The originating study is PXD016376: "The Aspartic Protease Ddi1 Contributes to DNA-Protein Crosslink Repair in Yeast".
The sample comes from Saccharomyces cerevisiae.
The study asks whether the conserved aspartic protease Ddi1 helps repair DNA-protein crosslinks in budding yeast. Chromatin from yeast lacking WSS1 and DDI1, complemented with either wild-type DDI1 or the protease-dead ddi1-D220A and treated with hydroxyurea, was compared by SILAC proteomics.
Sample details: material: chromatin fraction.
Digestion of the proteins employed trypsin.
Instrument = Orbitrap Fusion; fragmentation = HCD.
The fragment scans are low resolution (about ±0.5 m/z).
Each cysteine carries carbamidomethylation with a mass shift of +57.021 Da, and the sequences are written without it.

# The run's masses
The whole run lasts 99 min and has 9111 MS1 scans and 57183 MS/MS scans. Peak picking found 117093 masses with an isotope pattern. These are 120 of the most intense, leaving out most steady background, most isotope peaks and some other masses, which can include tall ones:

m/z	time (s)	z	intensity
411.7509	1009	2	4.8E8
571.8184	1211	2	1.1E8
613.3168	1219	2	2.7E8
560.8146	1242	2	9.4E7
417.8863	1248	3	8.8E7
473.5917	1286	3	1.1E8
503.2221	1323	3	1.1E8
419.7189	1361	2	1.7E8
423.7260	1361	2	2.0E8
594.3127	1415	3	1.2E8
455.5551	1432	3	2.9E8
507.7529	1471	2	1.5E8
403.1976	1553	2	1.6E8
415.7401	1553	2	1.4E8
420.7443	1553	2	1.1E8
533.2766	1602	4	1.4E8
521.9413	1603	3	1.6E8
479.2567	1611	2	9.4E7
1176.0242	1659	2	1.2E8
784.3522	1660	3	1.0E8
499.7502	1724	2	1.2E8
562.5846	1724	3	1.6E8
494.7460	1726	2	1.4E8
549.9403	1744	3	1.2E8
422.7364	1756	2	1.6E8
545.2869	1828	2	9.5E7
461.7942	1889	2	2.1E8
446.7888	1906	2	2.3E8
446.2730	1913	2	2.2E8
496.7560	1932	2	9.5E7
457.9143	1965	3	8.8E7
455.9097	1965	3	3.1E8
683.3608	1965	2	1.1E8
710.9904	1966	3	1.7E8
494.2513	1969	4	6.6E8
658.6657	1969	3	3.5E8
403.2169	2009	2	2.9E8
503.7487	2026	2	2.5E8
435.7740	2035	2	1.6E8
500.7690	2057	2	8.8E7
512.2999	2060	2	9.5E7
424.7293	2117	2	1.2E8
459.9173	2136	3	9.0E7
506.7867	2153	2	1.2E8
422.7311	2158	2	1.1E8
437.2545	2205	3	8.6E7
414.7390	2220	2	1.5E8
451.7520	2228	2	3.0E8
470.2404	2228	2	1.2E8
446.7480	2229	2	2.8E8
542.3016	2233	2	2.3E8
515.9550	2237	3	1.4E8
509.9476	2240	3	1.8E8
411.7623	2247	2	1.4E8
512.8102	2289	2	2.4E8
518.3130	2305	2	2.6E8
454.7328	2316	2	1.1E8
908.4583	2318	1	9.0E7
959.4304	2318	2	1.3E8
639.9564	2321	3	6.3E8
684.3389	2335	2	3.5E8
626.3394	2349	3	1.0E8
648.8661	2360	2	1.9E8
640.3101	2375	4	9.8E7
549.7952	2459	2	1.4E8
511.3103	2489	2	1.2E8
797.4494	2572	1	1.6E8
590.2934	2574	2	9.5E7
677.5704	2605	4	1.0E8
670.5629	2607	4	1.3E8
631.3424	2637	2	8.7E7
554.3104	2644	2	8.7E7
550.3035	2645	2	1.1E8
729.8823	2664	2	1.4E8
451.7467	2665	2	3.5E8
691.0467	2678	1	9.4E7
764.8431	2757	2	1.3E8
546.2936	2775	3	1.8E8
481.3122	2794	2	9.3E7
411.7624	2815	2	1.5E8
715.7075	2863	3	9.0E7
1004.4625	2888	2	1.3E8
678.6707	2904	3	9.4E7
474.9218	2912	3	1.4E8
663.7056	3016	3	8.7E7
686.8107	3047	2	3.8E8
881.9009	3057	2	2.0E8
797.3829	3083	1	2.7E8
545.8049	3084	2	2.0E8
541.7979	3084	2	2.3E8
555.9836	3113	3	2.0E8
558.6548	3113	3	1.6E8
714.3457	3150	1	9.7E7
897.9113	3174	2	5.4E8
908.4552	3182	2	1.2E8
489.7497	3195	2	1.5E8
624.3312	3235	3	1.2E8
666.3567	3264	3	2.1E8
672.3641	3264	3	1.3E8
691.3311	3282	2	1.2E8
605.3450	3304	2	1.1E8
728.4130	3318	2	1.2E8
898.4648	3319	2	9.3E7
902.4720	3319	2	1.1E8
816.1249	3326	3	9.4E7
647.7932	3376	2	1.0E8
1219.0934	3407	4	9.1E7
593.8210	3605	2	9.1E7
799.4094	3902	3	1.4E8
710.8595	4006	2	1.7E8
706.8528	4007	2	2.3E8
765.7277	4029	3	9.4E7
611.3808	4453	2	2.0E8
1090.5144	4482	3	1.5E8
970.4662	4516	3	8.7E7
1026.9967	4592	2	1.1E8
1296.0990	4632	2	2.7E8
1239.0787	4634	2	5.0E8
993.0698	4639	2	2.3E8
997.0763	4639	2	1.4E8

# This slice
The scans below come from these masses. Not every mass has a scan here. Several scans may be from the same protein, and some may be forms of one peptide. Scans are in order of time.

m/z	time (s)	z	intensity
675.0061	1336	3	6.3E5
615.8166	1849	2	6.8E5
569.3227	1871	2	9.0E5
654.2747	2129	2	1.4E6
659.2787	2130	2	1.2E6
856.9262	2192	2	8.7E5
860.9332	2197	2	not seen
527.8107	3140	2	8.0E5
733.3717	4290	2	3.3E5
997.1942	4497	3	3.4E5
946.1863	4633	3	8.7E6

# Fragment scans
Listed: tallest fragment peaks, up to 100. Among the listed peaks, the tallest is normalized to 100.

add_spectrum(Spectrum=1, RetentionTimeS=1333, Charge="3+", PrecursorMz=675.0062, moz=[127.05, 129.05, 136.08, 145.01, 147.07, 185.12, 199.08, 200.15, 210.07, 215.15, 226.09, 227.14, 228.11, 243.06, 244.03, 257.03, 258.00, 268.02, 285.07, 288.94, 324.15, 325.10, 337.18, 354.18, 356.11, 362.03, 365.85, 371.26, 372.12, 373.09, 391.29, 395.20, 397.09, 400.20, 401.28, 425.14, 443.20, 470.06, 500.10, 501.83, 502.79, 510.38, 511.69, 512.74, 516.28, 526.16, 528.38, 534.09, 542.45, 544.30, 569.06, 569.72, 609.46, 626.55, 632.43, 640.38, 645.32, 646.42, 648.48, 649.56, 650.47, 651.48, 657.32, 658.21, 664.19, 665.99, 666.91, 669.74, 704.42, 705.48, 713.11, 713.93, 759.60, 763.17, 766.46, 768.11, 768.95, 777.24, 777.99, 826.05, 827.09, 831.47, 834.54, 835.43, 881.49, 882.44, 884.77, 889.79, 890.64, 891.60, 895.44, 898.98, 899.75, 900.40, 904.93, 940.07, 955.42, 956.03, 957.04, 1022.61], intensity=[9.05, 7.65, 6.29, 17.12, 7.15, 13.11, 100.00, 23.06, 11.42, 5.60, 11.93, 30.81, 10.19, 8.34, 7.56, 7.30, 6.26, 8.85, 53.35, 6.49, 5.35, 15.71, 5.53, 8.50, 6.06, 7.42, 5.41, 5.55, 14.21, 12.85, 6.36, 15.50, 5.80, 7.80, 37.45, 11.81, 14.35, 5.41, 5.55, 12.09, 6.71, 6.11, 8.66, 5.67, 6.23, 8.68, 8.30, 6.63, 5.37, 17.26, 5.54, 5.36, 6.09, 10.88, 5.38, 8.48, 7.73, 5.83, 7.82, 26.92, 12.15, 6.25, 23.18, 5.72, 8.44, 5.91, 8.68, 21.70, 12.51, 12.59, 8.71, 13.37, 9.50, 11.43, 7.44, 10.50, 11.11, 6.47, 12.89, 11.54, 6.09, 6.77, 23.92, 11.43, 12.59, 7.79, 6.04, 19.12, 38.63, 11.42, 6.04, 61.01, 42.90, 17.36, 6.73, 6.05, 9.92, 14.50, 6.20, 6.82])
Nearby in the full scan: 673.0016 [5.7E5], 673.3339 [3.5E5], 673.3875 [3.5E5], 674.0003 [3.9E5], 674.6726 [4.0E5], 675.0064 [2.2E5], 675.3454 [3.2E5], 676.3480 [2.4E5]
Proposed sequence: KGVPSSGFMKLFSGSDSYK isolated at M+1
Assignment confidence: 0.95
From: Alpha-soluble NSF attachment protein (SEC17, P32602)
Peak labels:
| m/z | ion |
|---|---|
| 199.08 | y3++ |
| 285.07 | b3 |
| 890.64 | y8 |
| 705.48 | y12++ |
| 891.60 | y8 isotope |
| 640.38 | b12++ |
| 147.07 | y1 |
| 136.08 | imm. Y |
| 510.38 | b10++ |
| 397.09 | y3 |

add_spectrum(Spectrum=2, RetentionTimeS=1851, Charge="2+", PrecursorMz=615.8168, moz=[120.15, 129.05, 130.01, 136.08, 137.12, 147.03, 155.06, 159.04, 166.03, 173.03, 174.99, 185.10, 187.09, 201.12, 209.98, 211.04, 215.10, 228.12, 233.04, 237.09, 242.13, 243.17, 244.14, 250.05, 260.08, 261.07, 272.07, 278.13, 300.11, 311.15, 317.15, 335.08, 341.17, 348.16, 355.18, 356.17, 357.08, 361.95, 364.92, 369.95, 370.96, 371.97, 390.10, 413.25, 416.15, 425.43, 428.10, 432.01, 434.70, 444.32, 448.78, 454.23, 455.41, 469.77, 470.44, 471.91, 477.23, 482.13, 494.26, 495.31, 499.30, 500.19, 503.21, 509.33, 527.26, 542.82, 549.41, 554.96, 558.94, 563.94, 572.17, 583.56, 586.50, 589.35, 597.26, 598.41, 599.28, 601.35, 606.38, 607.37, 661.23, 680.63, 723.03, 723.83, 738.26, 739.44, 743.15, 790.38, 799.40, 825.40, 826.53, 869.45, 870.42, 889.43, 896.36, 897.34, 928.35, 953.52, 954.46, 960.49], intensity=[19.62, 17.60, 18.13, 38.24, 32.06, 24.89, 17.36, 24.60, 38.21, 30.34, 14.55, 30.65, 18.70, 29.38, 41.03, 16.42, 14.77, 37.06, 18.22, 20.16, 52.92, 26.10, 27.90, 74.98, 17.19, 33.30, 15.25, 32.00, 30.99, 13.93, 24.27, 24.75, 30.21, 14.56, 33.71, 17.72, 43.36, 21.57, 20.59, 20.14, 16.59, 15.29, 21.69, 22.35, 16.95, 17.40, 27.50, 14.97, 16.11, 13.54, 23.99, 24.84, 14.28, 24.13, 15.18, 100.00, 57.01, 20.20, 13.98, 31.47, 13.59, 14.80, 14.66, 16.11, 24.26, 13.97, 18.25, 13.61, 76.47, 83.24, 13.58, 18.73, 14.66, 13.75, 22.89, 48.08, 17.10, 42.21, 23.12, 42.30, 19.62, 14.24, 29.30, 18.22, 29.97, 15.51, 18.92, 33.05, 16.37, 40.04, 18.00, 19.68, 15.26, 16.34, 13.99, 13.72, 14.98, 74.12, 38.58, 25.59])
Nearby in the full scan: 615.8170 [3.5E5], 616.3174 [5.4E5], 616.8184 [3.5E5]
Proposed sequence: NYGASHFIVGR(+10)
Assignment confidence: 0.99
From: Sulfate adenylyltransferase (MET3, P08536)
Peak labels:
| m/z | ion |
|---|---|
| 558.94 | y10++ |
| 250.05 | a2 |
| 953.52 | y9 |
| 477.23 | y9++ |
| 242.13 | y2 |
| 601.35 | y5 |
| 825.40 | y7 |
| 954.46 | y9 isotope |
| 136.08 | imm. Y |
| 261.07 | b2-NH3 |
| 278.13 | b2 |
| 495.31 | b9++ |
| 185.10 | y1 |
| 341.17 | y3 |
| 454.23 | y4 |
| 335.08 | b3 |
| 317.15 | b3-H2O |
| 448.78 | y8++ |
| 413.25 | y7++ |
| 120.15 | imm. F |
| 826.53 | y7 isotope |
| 260.08 | b2-H2O |

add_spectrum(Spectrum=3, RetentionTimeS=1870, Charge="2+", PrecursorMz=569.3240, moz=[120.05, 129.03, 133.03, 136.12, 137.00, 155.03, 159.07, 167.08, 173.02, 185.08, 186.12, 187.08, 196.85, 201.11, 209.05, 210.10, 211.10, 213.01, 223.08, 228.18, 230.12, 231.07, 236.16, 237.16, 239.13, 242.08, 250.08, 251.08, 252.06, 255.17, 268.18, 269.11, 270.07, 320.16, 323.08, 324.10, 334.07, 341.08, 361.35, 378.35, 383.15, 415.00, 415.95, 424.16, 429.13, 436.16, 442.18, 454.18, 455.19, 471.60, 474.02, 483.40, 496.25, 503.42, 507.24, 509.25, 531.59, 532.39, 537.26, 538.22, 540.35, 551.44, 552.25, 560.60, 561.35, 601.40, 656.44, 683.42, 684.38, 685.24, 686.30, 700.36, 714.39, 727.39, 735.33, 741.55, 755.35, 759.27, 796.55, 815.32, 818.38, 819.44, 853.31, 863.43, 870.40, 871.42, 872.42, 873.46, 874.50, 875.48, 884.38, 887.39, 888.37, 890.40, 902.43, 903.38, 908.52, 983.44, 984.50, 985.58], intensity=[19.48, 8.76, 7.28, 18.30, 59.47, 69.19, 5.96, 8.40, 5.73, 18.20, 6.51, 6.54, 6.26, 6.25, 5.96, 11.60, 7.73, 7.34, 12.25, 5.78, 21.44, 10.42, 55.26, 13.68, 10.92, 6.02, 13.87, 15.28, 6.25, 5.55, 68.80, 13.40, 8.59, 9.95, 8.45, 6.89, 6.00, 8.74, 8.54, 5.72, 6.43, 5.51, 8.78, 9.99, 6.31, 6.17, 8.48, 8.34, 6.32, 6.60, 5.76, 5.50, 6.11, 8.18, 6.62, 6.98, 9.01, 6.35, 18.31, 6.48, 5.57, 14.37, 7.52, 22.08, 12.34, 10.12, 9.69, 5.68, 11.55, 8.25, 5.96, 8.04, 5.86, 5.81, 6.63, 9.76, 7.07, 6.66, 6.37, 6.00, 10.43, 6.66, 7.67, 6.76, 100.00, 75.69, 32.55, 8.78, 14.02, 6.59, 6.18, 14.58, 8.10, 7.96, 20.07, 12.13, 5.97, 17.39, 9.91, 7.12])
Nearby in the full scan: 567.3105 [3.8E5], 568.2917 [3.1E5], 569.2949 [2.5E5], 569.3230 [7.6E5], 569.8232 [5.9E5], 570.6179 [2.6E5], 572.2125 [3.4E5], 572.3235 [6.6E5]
Proposed sequence: R(+10)QEIFADIK(+8)
Assignment confidence: 0.99
From: Ribosome production factor 1 (RPF1, P38805)
Peak labels:
| m/z | ion |
|---|---|
| 870.40 | b7 |
| 155.03 | y1 |
| 268.18 | y2 |
| 137.00 | y1-H2O |
| 120.05 | imm. F |
| 537.26 | b4 |
| 983.44 | b8 |
| 250.08 | y2-H2O |
| 684.38 | b5 |
| 601.40 | y5 |
| 424.16 | b3 |
| 984.50 | b8 isotope |
| 454.18 | y4 |
| 853.31 | b7-NH3 |
| 755.35 | b6 |
| 509.25 | a4 |
| 538.22 | b4 isotope |
| 383.15 | y3 |
| 714.39 | y6 |
| 727.39 | a6 |

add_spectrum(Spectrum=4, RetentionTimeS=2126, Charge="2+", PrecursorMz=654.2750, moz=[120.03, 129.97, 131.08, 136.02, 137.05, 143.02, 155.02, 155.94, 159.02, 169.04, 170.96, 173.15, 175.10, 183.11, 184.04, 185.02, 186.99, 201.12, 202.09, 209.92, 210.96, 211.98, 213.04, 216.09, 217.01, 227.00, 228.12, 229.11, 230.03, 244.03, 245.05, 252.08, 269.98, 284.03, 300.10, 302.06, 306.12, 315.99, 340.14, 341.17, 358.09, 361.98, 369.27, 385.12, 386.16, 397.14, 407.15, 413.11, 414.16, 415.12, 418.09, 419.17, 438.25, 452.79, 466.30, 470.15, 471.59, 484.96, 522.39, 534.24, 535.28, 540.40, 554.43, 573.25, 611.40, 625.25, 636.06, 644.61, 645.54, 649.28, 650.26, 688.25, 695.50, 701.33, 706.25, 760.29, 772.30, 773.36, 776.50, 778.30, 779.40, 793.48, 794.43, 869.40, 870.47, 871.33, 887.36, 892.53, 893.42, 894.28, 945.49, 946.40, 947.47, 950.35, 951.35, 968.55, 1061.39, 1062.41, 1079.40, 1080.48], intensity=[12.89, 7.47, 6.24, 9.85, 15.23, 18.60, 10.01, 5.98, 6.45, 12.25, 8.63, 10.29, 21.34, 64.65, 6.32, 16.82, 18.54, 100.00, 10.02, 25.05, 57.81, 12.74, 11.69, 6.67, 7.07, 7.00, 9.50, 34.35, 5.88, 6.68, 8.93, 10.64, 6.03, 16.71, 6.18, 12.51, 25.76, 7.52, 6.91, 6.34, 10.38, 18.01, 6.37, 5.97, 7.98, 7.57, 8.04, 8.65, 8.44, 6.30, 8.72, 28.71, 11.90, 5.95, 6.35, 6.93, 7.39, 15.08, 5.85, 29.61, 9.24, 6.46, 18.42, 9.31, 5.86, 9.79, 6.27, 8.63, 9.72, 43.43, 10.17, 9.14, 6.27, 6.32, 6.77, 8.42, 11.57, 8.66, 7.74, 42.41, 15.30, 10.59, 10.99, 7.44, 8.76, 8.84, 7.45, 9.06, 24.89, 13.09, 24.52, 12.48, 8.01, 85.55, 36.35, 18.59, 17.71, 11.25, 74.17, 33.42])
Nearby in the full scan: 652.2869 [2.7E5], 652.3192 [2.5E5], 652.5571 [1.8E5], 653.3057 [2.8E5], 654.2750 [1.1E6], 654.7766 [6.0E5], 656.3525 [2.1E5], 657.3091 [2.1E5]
Proposed sequence: EVEGDEDDLMR
Assignment confidence: 0.99
From: Ribosome production factor 1 (RPF1, P38805)
Peak labels:
| m/z | ion |
|---|---|
| 201.12 | a2 |
| 950.35 | y8 |
| 1079.40 | y9 |
| 649.28 | y5 |
| 778.30 | y6 |
| 951.35 | y8 isotope |
| 229.11 | b2 |
| 1080.48 | y9 isotope |
| 534.24 | y4 |
| 419.17 | y3 |
| 306.12 | y2 |
| 893.42 | y7 |
| 175.10 | y1 |
| 1061.39 | y9-H2O |
| 779.40 | y6 isotope |
| 894.28 | y7 isotope |
| 358.09 | b3 |
| 650.26 | y5 isotope |
| 535.28 | y4 isotope |
| 871.33 | b8-H2O |
| 760.29 | y6-H2O |
| 397.14 | b4-H2O |
| 340.14 | b3-H2O |
| 540.40 | y9++ |
| 415.12 | b4 |

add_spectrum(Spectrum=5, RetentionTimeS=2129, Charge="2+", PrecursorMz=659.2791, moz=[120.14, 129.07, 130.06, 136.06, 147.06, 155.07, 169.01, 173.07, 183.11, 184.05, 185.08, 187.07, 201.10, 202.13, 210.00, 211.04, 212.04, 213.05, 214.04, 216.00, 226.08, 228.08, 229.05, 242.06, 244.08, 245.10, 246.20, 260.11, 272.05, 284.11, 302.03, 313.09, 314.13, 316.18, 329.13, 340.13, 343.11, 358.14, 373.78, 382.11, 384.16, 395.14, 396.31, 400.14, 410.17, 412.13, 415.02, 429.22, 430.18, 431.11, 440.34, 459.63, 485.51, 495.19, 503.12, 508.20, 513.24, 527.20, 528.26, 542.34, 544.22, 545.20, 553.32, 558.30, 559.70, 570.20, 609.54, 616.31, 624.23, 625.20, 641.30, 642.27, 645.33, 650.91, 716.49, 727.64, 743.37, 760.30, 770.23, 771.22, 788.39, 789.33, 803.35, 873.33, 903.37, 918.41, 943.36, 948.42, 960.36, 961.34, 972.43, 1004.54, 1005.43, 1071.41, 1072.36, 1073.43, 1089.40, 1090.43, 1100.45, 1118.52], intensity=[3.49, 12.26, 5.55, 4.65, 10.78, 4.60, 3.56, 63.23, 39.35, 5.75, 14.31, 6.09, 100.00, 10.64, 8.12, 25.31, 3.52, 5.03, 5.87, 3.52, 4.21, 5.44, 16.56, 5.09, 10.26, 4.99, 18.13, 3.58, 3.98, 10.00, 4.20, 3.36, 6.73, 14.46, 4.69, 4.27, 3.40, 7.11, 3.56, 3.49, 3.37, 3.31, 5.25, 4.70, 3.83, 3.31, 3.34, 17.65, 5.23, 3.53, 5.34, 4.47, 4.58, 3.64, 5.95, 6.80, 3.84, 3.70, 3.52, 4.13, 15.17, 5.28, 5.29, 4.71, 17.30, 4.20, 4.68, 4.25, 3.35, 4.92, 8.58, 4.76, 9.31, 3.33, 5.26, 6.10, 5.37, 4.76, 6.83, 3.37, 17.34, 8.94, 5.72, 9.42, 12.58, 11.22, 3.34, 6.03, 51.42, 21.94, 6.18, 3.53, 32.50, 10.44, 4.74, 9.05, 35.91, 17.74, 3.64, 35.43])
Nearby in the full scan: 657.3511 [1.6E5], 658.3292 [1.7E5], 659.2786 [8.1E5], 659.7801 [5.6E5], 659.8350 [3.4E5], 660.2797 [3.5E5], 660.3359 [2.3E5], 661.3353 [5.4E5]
Compared with scan 4, this peptide measures about 10.01 Da heavier. Shared peaks include that scan's b2 and b3. Moved by the same mass: scan 4's y1 to 185.08, y2 to 316.18, y3 to 429.22, y4 to 544.22, y6 to 788.39.
Proposed sequence: EVEGDEDDLMR(+10)
Assignment confidence: 0.99
From: Ribosome production factor 1 (RPF1, P38805)
Peak labels:
| m/z | ion |
|---|---|
| 201.10 | a2 |
| 960.36 | y8 |
| 1089.40 | y9 |
| 211.04 | b2-H2O |
| 961.34 | y8 isotope |
| 1090.43 | y9 isotope |
| 429.22 | y3 |
| 788.39 | y6 |
| 229.05 | b2 |
| 544.22 | y4 |
| 316.18 | y2 |
| 185.08 | y1 |
| 903.37 | y7 |
| 1071.41 | y9-H2O |
| 789.33 | y6 isotope |
| 641.30 | y5-H2O or b6-H2O |
| 358.14 | b3 |
| 770.23 | y6-H2O |
| 430.18 | y3 isotope |
| 340.13 | b3-H2O |
| 527.20 | y4-NH3 |
| 943.36 | y8-NH3 |

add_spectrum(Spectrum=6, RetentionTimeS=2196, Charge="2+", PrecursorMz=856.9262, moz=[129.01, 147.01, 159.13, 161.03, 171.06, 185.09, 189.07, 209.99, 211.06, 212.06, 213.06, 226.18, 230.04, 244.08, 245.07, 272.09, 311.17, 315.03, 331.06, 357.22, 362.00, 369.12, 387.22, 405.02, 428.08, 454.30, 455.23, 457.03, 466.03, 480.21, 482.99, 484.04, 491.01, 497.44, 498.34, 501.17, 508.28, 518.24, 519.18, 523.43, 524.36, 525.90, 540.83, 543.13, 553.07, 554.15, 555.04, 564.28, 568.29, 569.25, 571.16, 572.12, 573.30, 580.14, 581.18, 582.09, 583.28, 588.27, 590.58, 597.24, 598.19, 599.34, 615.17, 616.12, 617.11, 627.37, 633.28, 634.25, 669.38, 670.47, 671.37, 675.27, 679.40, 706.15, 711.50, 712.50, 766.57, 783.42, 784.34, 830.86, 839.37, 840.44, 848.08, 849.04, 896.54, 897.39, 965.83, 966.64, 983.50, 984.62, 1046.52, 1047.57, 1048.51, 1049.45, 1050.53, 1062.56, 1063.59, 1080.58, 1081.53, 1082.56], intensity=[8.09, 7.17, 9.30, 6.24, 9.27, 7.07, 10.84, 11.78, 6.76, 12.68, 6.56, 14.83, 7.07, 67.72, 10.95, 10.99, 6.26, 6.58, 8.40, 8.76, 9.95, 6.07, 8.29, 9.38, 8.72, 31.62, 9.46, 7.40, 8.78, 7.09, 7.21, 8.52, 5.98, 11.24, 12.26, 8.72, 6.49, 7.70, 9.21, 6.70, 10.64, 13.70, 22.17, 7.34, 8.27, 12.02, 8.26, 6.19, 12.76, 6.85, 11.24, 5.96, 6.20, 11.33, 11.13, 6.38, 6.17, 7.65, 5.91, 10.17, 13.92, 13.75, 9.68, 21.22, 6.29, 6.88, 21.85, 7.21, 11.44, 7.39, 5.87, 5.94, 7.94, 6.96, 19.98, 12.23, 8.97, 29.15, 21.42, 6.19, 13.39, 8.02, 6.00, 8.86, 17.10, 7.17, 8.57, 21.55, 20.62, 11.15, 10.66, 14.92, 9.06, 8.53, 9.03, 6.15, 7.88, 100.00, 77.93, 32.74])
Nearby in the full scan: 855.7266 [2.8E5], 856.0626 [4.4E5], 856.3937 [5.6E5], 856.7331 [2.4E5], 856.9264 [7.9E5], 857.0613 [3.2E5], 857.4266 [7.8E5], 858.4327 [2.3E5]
Proposed sequence: STTDNNPSINTNPLPK
Assignment confidence: 0.99
From: ISWI one complex protein 3 (IOC3, P43596)
Peak labels:
| m/z | ion |
|---|---|
| 1080.58 | y10 |
| 1081.53 | y10 isotope |
| 244.08 | y2 |
| 454.30 | y4 |
| 783.42 | y7 |
| 540.83 | y10++ |
| 633.28 | b6 |
| 616.12 | b6-NH3 |
| 983.50 | y9 |
| 896.54 | y8 |
| 226.18 | y2-H2O |
| 568.29 | y5 |
| 669.38 | y6 |
| 984.62 | y9 isotope |
| 272.09 | b3-H2O |
| 189.07 | b2 |
| 615.17 | b6-H2O |
| 455.23 | y4 isotope |
| 405.02 | b4 |
| 171.06 | b2-H2O |
| 519.18 | b5 |
| 357.22 | y3 |
| 501.17 | b5-H2O |
| 387.22 | b4-H2O |
| 1063.59 | y10-NH3 |
| 634.25 | b6 isotope |
| 147.01 | y1 |
| 897.39 | y8 isotope |
| 617.11 | b6-NH3 isotope |
| 161.03 | a2 |
| 1062.56 | y10-H2O |
| 848.08 | p-H2O++ |

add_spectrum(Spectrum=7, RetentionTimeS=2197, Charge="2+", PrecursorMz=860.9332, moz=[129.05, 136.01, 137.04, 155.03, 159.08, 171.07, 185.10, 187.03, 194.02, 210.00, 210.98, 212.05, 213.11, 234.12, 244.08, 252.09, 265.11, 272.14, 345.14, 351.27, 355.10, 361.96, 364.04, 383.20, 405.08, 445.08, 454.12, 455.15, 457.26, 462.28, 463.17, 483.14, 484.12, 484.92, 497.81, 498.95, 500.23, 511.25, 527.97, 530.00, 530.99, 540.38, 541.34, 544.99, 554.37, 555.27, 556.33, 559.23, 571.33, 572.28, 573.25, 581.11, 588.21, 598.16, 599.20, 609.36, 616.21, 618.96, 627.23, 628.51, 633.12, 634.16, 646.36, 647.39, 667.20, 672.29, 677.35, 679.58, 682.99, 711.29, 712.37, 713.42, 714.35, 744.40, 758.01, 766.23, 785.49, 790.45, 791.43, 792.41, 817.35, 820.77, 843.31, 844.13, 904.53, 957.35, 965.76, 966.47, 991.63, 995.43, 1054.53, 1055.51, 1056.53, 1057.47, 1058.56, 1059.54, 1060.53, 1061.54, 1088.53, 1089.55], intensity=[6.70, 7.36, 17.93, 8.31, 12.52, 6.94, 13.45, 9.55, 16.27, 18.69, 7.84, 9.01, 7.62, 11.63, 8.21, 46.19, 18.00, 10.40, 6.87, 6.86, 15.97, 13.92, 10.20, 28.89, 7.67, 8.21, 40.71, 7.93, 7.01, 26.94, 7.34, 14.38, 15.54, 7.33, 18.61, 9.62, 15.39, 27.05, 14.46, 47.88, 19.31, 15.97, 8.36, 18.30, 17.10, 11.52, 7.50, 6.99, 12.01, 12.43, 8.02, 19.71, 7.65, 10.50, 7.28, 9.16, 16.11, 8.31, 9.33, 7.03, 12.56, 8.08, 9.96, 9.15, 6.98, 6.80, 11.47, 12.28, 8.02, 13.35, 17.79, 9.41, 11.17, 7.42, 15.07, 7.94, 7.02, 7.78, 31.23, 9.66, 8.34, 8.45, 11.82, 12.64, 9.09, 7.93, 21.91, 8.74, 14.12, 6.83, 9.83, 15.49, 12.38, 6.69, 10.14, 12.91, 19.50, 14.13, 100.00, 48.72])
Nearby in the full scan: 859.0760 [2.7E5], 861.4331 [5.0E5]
Compared with scan 6, this peptide measures about 8.01 Da heavier. Shared peaks include scan 6's b4 and b6. Shifted by that mass: scan 6's y1 to 155.03, y2 to 252.09, y4 to 462.28, y6 to 677.35, y7 to 791.43.
Proposed sequence: STTDNNPSINTNPLPK(+8)
Assignment confidence: 0.99
From: ISWI one complex protein 3 (IOC3, P43596)
Peak labels:
| m/z | ion |
|---|---|
| 1088.53 | y10 |
| 1089.55 | y10 isotope |
| 252.09 | y2 |
| 791.43 | y7 |
| 462.28 | y4 |
| 544.99 | y10++ |
| 137.04 | y1-H2O |
| 712.37 | b7-H2O |
| 616.21 | b6-NH3 |
| 991.63 | y9 |
| 633.12 | b6 |
| 234.12 | y2-H2O |
| 677.35 | y6 |
| 272.14 | b3-H2O |
| 792.41 | y7 isotope |
| 713.42 | b7-H2O isotope |
| 904.53 | y8 |
| 817.35 | b8 |
| 155.03 | y1 |
| 405.08 | b4 |
| 463.17 | y4 isotope |
| 559.23 | y5-NH3 |
| 171.07 | b2-H2O |

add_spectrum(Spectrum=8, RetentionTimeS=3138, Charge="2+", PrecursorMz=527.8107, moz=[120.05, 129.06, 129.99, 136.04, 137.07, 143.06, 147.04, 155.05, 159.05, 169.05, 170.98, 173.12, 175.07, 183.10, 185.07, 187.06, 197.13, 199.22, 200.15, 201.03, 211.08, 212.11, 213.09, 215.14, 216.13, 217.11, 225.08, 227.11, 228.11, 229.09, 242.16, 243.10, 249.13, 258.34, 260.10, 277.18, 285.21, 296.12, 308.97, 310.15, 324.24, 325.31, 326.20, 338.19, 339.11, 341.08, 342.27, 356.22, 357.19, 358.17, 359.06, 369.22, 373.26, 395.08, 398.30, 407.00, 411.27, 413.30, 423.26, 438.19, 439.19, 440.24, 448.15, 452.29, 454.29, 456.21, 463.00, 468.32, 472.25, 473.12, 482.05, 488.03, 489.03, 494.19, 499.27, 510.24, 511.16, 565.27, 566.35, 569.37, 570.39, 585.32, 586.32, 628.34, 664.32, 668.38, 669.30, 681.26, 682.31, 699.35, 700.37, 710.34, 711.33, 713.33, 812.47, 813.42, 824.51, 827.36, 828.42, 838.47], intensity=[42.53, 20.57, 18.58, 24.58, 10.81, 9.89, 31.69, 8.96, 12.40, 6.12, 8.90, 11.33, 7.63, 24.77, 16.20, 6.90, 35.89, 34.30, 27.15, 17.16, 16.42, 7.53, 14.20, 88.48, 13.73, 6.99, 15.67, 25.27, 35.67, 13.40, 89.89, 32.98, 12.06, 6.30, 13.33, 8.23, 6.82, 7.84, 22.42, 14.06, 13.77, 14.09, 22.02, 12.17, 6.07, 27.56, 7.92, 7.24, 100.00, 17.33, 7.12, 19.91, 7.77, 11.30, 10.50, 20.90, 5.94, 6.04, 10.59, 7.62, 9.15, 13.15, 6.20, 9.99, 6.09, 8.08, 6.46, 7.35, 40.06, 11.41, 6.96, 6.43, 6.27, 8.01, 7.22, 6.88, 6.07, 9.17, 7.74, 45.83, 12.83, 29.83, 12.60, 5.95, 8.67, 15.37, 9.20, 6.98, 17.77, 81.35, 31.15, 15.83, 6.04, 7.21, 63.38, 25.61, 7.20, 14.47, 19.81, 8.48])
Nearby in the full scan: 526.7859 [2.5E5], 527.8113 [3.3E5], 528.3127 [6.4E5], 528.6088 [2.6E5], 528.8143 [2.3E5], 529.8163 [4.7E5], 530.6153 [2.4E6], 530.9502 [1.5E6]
Proposed sequence: ELLNIDPIK
Assignment confidence: 0.99
From: SAGA complex subunit ADA2 (ADA2, Q02336)
Peak labels:
| m/z | ion |
|---|---|
| 357.19 | y3 |
| 242.16 | y2-H2O |
| 215.14 | a2 |
| 699.35 | y6 |
| 812.47 | y7 |
| 472.25 | y4 |
| 147.04 | y1 |
| 700.37 | y6 isotope |
| 585.32 | y5 |
| 813.42 | y7 isotope |
| 129.06 | y1-H2O |
| 682.31 | y6-NH3 |
| 358.17 | y3 isotope |
| 225.08 | b2-H2O |
| 260.10 | y2 |
| 586.32 | y5 isotope |
| 338.19 | b3-H2O |
| 473.12 | y4 isotope |
| 452.29 | b4-H2O |
| 565.27 | b5-H2O |
| 356.22 | b3 |

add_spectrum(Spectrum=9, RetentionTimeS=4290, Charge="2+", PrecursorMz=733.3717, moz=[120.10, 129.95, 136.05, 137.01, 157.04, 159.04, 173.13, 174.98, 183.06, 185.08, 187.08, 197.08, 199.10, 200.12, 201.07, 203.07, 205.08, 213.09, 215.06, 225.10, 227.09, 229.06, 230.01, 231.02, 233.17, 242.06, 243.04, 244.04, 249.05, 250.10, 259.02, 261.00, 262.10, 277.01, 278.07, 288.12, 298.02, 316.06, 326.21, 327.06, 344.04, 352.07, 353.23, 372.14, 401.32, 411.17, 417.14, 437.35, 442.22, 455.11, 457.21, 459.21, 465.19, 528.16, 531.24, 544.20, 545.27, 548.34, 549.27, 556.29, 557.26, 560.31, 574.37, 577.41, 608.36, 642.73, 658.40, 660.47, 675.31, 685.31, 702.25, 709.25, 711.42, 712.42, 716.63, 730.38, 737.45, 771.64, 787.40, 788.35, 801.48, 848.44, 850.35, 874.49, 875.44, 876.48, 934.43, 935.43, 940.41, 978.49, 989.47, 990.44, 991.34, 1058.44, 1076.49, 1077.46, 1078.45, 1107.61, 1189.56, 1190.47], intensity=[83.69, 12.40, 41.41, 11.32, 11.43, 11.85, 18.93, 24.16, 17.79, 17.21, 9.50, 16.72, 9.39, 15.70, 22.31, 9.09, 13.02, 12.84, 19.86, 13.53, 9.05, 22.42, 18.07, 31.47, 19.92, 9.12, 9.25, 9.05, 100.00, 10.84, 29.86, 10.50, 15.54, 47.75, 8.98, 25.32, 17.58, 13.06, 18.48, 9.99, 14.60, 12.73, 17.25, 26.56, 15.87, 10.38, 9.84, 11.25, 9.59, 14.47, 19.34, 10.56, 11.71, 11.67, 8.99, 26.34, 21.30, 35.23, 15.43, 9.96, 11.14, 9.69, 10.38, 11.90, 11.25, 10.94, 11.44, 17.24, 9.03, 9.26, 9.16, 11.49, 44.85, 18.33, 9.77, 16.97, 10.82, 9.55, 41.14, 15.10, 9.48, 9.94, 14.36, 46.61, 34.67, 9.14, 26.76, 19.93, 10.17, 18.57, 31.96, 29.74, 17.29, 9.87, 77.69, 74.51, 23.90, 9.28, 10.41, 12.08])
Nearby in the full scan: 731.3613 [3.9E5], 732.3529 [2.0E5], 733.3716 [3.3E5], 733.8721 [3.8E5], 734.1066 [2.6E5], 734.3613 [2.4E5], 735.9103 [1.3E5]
Proposed sequence: EFLSDYYFILR
Assignment confidence: 0.99
From: ISWI one complex protein 3 (IOC3, P43596)
Peak labels:
| m/z | ion |
|---|---|
| 249.05 | a2 |
| 120.10 | imm. F |
| 1076.49 | y8 |
| 277.01 | b2 |
| 874.49 | y6 |
| 711.42 | y5 |
| 136.05 | imm. Y |
| 548.34 | y4 |
| 989.47 | y7 |
| 259.02 | b2-H2O |
| 372.14 | b3-H2O |
| 288.12 | y2 |
| 174.98 | y1 |
| 712.42 | y5 isotope |
| 401.32 | y3 |
| 549.27 | y4 isotope |
| 157.04 | y1-H2O |
| 459.21 | b4-H2O |
| 1189.56 | y9 |
| 1058.44 | y8-H2O |

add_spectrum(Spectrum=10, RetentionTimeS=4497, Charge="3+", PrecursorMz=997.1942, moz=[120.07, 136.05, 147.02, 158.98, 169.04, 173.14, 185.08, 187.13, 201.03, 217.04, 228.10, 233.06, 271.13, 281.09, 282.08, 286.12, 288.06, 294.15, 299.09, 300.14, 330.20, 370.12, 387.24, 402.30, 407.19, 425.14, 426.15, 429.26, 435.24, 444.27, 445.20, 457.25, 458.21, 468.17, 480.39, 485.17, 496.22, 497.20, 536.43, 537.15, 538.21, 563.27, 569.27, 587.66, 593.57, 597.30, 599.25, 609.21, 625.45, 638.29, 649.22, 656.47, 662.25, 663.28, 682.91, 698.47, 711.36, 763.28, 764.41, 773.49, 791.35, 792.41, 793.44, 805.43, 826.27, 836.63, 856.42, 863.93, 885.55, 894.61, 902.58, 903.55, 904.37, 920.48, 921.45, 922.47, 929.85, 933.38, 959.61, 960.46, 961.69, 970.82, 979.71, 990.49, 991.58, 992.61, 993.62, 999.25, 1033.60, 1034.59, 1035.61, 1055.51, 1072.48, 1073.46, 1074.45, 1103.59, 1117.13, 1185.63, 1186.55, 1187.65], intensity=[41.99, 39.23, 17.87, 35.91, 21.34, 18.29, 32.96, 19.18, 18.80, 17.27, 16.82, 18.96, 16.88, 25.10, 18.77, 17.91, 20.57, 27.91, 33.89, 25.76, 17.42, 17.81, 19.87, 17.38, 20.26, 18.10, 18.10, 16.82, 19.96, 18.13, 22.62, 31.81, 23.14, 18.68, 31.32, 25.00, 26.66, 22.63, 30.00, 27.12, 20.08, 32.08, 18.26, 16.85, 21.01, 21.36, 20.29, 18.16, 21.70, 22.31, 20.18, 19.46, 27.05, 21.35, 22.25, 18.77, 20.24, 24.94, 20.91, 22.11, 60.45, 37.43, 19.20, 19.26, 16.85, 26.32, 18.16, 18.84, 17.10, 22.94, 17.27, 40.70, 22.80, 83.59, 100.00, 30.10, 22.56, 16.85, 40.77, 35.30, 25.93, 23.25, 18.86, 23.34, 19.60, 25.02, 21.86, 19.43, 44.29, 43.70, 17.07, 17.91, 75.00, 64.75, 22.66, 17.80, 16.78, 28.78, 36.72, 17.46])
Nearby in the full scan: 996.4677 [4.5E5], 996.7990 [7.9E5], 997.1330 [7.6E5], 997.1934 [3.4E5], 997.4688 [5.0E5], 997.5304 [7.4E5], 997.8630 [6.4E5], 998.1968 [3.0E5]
Proposed sequence: PAHEQVEPALIPSNWTSVIPLLTSDFK
Assignment confidence: 0.99
From: ISWI one complex protein 3 (IOC3, P43596)
Peak labels:
| m/z | ion |
|---|---|
| 920.48 | y8 |
| 1072.48 | b10 |
| 1073.46 | b10 isotope |
| 791.35 | b7 |
| 1033.60 | y9 |
| 120.07 | imm. F |
| 959.61 | y17++ |
| 792.41 | b7 isotope |
| 158.98 | imm. W |
| 563.27 | b5 |
| 480.39 | b9++ |
| 1185.63 | b11 |
| 294.15 | y2 |
| 662.25 | b6 |
| 496.22 | y4 |
| 597.30 | y5 |
| 169.04 | b2 |
| 407.19 | a4 |
| 435.24 | b4 |
| 805.43 | y7-H2O |
| 1055.51 | b10-NH3 |
| 147.02 | y1 |

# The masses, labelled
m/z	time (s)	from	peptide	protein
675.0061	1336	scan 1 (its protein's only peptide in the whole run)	KGVPSSGFMKLFSGSDSYK isolated at M+1	SEC17 (rests on one peptide)
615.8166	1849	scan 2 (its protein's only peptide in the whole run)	NYGASHFIVGR(+10)	MET3 (rests on one peptide)
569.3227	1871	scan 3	R(+10)QEIFADIK(+8)	RPF1
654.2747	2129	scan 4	EVEGDEDDLMR	RPF1
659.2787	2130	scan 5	EVEGDEDDLMR(+10)	RPF1
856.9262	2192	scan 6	STTDNNPSINTNPLPK	IOC3
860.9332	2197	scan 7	STTDNNPSINTNPLPK(+8)	IOC3
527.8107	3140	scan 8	ELLNIDPIK	ADA2
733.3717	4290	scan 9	EFLSDYYFILR	IOC3
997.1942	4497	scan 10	PAHEQVEPALIPSNWTSVIPLLTSDFK	IOC3
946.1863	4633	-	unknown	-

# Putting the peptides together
- Scans 3, 4 and 5: 2 peptides of Ribosome production factor 1 (RPF1, P38805). These scans cover residues 15-23 and 73-83 of its 295 residues.
- Scans 6, 7, 9 and 10: 3 peptides of ISWI one complex protein 3 (IOC3, P43596). These scans cover residues 133-159, 677-692 and 708-718 of its 787 residues.